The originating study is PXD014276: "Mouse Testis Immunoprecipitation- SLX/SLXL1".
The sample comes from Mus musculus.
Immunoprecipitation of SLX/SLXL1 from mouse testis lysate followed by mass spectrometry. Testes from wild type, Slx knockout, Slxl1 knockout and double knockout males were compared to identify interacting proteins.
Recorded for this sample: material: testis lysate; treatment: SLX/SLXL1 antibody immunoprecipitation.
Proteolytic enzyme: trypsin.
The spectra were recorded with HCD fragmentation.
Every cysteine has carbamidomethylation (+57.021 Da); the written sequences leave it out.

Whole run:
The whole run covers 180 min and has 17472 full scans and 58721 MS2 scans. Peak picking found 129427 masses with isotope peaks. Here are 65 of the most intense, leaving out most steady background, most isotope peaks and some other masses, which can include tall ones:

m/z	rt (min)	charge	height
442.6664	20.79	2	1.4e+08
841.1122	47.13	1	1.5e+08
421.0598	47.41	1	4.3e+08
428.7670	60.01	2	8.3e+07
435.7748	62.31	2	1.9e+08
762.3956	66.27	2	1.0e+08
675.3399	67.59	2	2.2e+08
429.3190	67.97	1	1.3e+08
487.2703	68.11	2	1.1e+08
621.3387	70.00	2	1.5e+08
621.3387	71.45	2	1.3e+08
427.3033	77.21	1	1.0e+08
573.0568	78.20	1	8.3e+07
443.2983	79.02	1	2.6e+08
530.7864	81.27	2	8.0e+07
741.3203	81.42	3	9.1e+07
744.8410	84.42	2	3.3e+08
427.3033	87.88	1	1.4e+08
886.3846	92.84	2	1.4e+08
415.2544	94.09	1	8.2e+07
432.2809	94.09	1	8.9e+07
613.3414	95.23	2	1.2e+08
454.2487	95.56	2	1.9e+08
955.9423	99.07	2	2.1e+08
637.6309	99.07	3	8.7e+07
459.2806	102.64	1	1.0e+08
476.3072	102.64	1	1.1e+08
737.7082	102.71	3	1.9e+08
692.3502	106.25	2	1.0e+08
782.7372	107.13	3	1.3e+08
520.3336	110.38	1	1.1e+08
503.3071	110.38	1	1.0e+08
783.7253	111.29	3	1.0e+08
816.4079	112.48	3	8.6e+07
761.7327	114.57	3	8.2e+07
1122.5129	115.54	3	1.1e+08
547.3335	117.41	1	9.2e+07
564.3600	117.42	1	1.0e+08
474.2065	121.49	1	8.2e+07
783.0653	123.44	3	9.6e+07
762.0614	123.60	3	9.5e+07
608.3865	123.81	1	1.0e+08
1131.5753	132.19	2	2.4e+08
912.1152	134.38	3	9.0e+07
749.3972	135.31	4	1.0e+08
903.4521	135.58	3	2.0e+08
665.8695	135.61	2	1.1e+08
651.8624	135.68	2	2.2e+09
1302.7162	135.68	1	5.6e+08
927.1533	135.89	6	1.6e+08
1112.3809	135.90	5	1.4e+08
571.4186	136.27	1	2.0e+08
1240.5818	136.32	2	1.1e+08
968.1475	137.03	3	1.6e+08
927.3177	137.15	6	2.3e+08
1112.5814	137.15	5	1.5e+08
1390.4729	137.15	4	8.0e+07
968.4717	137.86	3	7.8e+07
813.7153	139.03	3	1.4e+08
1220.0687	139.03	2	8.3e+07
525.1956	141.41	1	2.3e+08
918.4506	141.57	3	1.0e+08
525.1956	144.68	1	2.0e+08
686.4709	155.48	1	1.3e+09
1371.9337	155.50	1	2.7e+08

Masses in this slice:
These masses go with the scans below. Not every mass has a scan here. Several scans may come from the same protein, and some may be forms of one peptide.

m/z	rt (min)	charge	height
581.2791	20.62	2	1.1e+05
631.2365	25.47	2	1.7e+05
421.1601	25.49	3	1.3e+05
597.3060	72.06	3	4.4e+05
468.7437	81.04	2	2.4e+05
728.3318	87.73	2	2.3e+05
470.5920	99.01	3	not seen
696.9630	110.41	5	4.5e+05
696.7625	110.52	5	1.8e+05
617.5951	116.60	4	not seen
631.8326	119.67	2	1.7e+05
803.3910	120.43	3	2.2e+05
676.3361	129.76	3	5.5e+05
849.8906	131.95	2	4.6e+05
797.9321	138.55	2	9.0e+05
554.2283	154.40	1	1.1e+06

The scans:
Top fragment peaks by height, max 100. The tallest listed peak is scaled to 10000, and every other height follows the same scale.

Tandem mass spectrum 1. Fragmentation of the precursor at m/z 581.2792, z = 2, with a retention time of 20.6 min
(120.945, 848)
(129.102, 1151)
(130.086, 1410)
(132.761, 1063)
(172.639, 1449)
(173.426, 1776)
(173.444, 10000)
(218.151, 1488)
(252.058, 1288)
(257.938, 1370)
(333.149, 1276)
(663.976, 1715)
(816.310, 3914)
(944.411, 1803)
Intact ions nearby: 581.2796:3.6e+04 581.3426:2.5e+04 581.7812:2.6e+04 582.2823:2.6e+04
Possible peptides:
#1 NADRDEDKAK [low]
Marked peaks: 129.10 = y1-H2O, 130.09 = y1-NH3, 218.15 = y2, 816.31 = b7, 944.41 = b8

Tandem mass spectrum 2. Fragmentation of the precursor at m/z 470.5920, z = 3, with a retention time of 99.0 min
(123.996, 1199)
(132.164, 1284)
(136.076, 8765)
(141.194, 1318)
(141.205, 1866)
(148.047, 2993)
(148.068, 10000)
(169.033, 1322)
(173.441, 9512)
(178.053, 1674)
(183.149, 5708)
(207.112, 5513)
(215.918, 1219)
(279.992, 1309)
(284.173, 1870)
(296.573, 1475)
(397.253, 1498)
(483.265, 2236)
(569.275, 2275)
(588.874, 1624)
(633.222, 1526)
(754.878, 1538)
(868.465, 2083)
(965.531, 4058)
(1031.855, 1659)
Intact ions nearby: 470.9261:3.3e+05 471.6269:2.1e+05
Possible peptides:
#1 YAPLPGVEWIHK [fairly high]
Marked peaks: 136.08 = Y immonium, 207.11 = a2, 284.17 = y2, 397.25 = y3, 483.27 = y8++, 569.28 = int(PGVEW), 868.47 = y7, 965.53 = y8

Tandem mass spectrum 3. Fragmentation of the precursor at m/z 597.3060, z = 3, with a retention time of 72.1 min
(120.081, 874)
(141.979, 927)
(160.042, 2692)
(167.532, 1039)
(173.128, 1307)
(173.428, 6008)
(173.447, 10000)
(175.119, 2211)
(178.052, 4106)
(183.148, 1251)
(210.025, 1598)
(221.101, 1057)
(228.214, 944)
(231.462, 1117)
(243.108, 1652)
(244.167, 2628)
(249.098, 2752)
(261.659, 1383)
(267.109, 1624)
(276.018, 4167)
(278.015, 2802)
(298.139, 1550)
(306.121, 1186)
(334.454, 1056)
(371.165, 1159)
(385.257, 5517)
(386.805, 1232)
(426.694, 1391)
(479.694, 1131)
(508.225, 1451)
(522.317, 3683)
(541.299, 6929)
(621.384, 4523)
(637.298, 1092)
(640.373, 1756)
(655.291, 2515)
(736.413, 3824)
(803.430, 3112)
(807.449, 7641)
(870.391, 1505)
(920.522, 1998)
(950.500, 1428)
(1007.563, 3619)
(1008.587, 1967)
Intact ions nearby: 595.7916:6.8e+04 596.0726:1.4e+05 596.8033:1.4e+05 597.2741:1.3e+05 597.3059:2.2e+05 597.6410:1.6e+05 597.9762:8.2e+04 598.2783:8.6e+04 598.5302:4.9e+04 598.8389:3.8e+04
Possible peptides:
#1 EHGMTVQSIADVHPIR [high]
Marked peaks: 175.12 = y1, 249.10 = b2-H2O, 261.66 = y4++, 267.11 = b2, 306.12 = b3-H2O, 385.26 = y3, 426.69 = b8-H2O++, 522.32 = y4, 621.38 = y5, 655.29 = b6, 736.41 = y6, 807.45 = y7, 870.39 = b8, 920.52 = y8, 1007.56 = y9

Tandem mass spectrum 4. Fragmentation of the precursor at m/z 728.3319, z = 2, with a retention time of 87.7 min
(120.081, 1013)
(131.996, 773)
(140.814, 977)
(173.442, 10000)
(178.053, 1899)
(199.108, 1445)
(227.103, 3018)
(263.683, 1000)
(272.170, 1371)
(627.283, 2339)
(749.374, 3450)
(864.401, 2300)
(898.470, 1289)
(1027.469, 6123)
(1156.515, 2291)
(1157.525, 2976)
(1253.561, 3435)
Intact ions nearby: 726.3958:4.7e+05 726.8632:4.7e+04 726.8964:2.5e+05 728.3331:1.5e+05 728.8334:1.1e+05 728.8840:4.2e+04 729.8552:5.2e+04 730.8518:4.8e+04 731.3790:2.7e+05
Possible peptides:
#1 TTPEYDYQWPR [high]
Marked peaks: 199.11 = int(TP), 227.10 = int(PE), 272.17 = y2, 627.28 = y9++, 749.37 = y5, 864.40 = y6, 1027.47 = y7, 1156.52 = y8, 1157.53 = y8 iso1, 1253.56 = y9

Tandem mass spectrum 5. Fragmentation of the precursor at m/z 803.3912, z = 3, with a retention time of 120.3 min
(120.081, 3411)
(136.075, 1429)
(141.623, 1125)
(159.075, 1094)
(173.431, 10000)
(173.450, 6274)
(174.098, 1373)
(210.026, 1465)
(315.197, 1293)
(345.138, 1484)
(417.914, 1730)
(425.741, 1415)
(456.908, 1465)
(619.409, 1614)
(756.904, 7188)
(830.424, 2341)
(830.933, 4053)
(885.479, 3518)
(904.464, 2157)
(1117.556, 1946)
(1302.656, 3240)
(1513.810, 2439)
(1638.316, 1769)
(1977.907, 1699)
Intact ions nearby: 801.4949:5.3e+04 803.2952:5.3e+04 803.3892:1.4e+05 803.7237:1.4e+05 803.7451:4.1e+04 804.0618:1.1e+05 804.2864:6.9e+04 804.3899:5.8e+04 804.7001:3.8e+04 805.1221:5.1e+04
Possible peptides:
#1 ASADEQFFPLGQTMSNSLHSIK [fairly high]
Marked peaks: 120.08 = F immonium, 159.08 = b2, 345.14 = b4, 756.90 = y14++, 830.42 = y15++, 885.48 = y8, 1117.56 = y10, 1302.66 = y12

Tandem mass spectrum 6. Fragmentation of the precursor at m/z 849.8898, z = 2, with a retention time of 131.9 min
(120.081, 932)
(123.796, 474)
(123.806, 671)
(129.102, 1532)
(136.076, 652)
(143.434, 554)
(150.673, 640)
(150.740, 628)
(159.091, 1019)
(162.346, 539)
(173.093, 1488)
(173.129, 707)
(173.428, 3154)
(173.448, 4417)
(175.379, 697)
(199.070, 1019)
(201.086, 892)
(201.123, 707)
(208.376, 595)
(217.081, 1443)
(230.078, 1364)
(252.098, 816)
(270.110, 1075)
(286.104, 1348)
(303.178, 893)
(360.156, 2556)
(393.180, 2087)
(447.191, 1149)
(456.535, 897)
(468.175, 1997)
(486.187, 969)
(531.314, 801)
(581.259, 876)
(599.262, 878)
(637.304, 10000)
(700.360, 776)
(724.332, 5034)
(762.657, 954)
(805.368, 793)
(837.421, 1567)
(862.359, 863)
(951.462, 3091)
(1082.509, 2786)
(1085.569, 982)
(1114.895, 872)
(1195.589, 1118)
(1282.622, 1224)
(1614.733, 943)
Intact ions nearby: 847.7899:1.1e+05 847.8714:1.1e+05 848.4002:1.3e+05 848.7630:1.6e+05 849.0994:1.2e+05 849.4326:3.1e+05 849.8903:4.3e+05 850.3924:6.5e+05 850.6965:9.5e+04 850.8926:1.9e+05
Possible peptides:
#1 EASESLMNLSPFDMK [high]
Marked peaks: 120.08 = F immonium, 129.10 = y1-H2O, 173.09 = a2, 173.13 = int(SL-CO), 199.07 = int(SE-H2O), 201.09 = b2, 201.12 = int(SL), 217.08 = int(SE), 270.11 = b3-H2O, 360.16 = int(PFD), 393.18 = y3, 447.19 = int(SPFD), 486.19 = b5-H2O, 599.26 = b6-H2O, 637.30 = y5, 724.33 = y6, 837.42 = y7, 862.36 = b8, 951.46 = y8, 1082.51 = y9, 1195.59 = y10, 1282.62 = y11

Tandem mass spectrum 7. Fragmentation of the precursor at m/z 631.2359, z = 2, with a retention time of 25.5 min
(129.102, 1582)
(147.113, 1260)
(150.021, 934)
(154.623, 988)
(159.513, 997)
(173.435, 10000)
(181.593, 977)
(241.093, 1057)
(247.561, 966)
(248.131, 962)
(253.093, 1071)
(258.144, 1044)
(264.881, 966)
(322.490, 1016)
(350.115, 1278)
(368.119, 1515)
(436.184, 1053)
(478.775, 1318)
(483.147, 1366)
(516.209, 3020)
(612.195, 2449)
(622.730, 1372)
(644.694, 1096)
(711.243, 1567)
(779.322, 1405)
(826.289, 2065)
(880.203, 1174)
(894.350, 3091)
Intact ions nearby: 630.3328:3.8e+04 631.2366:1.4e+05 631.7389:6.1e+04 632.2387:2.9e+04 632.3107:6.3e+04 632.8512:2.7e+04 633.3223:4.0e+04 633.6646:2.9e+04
Possible peptides:
#1 DDHDEVDCEK [high]
Marked peaks: 129.10 = y1-H2O, 147.11 = y1, 253.09 = int(DH), 258.14 = y2-H2O, 368.12 = b3, 436.18 = y3, 483.15 = b4, 516.21 = y8++, 612.20 = b5, 779.32 = y6, 826.29 = b7, 894.35 = y7

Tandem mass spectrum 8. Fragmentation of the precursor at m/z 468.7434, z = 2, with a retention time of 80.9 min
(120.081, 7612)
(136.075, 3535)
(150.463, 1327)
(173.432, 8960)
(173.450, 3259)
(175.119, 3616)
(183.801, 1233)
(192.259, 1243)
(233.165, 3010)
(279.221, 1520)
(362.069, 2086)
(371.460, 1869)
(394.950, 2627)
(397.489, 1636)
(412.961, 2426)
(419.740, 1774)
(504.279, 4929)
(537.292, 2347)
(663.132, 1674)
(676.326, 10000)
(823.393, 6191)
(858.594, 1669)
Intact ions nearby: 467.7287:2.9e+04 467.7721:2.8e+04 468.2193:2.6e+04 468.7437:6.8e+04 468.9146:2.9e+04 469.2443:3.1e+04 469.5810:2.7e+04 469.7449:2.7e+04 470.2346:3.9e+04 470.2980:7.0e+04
Possible peptides:
#1 LFGDITDR [high]
Marked peaks: 120.08 = F immonium, 175.12 = y1, 233.17 = a2, 504.28 = y4, 676.33 = y6, 823.39 = y7

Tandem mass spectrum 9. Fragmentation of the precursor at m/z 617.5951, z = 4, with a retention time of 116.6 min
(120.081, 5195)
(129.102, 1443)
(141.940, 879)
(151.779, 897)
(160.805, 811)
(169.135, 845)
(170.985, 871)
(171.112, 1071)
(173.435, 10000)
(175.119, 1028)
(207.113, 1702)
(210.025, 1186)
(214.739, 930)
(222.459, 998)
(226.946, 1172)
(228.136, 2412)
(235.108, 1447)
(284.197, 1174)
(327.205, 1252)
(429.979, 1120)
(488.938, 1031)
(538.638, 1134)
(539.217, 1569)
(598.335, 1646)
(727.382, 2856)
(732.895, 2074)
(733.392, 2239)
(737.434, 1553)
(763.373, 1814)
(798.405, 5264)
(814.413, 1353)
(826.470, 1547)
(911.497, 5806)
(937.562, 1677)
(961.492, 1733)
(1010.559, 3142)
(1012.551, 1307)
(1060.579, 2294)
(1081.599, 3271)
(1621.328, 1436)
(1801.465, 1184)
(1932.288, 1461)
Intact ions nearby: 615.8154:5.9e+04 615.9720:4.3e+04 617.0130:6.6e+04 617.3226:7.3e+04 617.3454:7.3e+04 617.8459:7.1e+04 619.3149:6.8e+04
Possible peptides:
#1 FSTSVKPDVVVQVAVLAENSHIK [fairly high]
Marked peaks: 120.08 = F immonium, 129.10 = y1-H2O, 171.11 = int(VA), 207.11 = a2, 228.14 = int(VQ), 235.11 = b2, 284.20 = int(AVL), 327.21 = int(VVQ), 598.34 = y5, 727.38 = y6, 798.41 = y7, 826.47 = b16-H2O++, 911.50 = y8, 961.49 = b9, 1010.56 = y9, 1060.58 = b10, 1081.60 = y10

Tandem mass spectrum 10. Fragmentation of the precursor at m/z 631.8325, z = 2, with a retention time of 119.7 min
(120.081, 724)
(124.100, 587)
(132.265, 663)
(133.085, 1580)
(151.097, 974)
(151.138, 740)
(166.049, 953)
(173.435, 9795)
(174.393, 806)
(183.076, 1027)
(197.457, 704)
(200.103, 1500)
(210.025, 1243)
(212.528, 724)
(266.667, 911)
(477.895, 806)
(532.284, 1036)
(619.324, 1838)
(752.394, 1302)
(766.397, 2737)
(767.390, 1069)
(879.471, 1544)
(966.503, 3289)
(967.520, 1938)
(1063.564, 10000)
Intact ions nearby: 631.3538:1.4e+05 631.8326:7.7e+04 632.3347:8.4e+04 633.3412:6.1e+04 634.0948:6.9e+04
Possible peptides:
#1 AQPSLFAEMLR [high]
Marked peaks: 120.08 = F immonium, 183.08 = b2-NH3, 200.10 = b2, 532.28 = y9++, 619.32 = y5, 766.40 = y6, 879.47 = y7, 966.50 = y8, 1063.56 = y9

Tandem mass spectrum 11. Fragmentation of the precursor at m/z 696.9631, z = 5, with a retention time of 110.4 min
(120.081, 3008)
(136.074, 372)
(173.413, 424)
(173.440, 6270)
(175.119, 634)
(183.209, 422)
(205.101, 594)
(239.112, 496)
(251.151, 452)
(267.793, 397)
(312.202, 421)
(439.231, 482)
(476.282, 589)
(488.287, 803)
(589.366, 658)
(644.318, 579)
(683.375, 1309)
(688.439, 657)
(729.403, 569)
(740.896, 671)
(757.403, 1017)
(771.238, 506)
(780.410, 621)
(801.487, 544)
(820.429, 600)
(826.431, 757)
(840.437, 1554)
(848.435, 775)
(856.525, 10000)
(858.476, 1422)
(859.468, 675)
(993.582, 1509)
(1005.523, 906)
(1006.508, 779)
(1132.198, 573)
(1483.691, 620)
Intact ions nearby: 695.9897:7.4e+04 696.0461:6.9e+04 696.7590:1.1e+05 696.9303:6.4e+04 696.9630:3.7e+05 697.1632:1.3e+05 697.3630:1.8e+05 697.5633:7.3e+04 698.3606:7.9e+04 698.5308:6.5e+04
Possible peptides:
#1 MTGRPTLTFPVTHTMLTNDGSDIHPAVLSTIR picked at isotope +1 [fairly high]
Marked peaks: 120.08 = F immonium, 175.12 = y1, 205.10 = a2, 239.11 = int(TH), 251.15 = int(IH), 439.23 = int(VTHT), 476.28 = y4, 488.29 = y9-H2O++, 589.37 = y5, 644.32 = b6, 683.38 = y13++, 688.44 = y6, 729.40 = a7, 740.90 = y14++, 757.40 = b7, 840.44 = b8-H2O, 848.44 = y16++, 856.53 = y8, 993.58 = y9, 1005.52 = b9

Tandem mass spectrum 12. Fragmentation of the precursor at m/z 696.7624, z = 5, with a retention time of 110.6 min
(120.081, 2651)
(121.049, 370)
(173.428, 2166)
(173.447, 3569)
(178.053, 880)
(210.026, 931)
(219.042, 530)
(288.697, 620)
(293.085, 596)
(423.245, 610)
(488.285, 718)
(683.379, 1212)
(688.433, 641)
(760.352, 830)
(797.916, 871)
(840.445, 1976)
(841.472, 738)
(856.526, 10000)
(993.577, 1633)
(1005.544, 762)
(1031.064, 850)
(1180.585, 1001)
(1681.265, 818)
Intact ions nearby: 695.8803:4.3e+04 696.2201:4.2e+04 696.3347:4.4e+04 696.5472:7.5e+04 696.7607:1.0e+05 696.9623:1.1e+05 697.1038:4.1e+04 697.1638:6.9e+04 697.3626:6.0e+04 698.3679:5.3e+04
Possible peptides:
#1 MTGRPTLTFPVTHTMLTNDGSDIHPAVLSTIR [low]
Marked peaks: 120.08 = F immonium, 488.29 = y9-H2O++, 683.38 = y13++, 688.43 = y6, 797.92 = y15++, 840.45 = b8-H2O, 856.53 = y8, 993.58 = y9

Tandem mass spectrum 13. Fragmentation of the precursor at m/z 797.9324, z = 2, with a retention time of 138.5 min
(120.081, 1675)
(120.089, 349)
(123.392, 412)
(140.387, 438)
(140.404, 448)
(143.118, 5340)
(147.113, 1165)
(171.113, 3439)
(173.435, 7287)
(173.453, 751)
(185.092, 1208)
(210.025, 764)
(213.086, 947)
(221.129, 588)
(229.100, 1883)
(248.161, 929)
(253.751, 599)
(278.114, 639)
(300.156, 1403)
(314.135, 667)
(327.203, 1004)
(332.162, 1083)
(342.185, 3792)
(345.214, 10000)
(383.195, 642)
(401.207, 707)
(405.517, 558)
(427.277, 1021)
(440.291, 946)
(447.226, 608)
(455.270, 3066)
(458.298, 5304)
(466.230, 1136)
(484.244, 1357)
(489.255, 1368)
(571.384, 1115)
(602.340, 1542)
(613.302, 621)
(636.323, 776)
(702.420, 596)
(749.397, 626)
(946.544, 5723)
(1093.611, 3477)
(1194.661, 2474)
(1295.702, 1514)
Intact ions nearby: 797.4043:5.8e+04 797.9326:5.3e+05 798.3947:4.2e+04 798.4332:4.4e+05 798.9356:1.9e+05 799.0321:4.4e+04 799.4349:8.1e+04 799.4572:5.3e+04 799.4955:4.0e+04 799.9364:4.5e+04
Possible peptides:
#1 GLETTFFPMILPTK [high]
Marked peaks: 120.08 = F immonium, 143.12 = a2, 147.11 = y1, 171.11 = b2, 229.10 = int(PM), 248.16 = y2, 300.16 = b3, 327.20 = y3-H2O, 342.19 = int(PMI), 345.21 = y3, 383.20 = b4-H2O, 401.21 = b4, 440.29 = y4-H2O, 455.27 = int(PMIL), 458.30 = y4, 484.24 = b5-H2O, 489.26 = int(FPMI), 571.38 = y5, 702.42 = y6, 946.54 = y8, 1093.61 = y9, 1194.66 = y10, 1295.70 = y11

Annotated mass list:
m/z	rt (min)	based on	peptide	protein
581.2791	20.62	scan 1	NADRDEDKAK (uncertain)	Phka2 (or a close relative), if the peptide is right
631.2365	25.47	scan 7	DDHDEVDCEK	Phka2
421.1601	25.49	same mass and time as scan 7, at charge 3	DDHDEVDCEK	Phka2
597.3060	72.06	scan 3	EHGMTVQSIADVHPIR	Phka2
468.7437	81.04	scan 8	LFGDITDR	Phka2
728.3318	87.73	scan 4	TTPEYDYQWPR	Phka2
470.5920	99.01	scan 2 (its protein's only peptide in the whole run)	YAPLPGVEWIHK	Cylc1 (rests on one peptide)
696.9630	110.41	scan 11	MTGRPTLTFPVTHTMLTNDGSDIHPAVLSTIR picked at isotope +1	Phka2
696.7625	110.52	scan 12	MTGRPTLTFPVTHTMLTNDGSDIHPAVLSTIR (uncertain)	Phka2, if the peptide is right
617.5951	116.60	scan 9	FSTSVKPDVVVQVAVLAENSHIK	Phka2
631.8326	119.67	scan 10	AQPSLFAEMLR	Phka2
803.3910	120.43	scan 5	ASADEQFFPLGQTMSNSLHSIK	Phka2
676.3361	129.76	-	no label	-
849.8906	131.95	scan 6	EASESLMNLSPFDMK	Phka2
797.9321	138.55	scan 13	GLETTFFPMILPTK	Phka2
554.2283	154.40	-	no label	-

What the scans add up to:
- Scans 3, 4, 5, 6, 7, 8, 9, 10, 11 and 13: 10 peptides of Phosphorylase b kinase regulatory subunit alpha, liver isoform (Phka2, Q8BWJ3). These scans cover residues 430-452, 457-472, 556-587, 627-634, 708-721, 742-762, 904-914, 938-952 and 1014-1035 of its 1235 residues. Scans 1 and 12 may belong here too.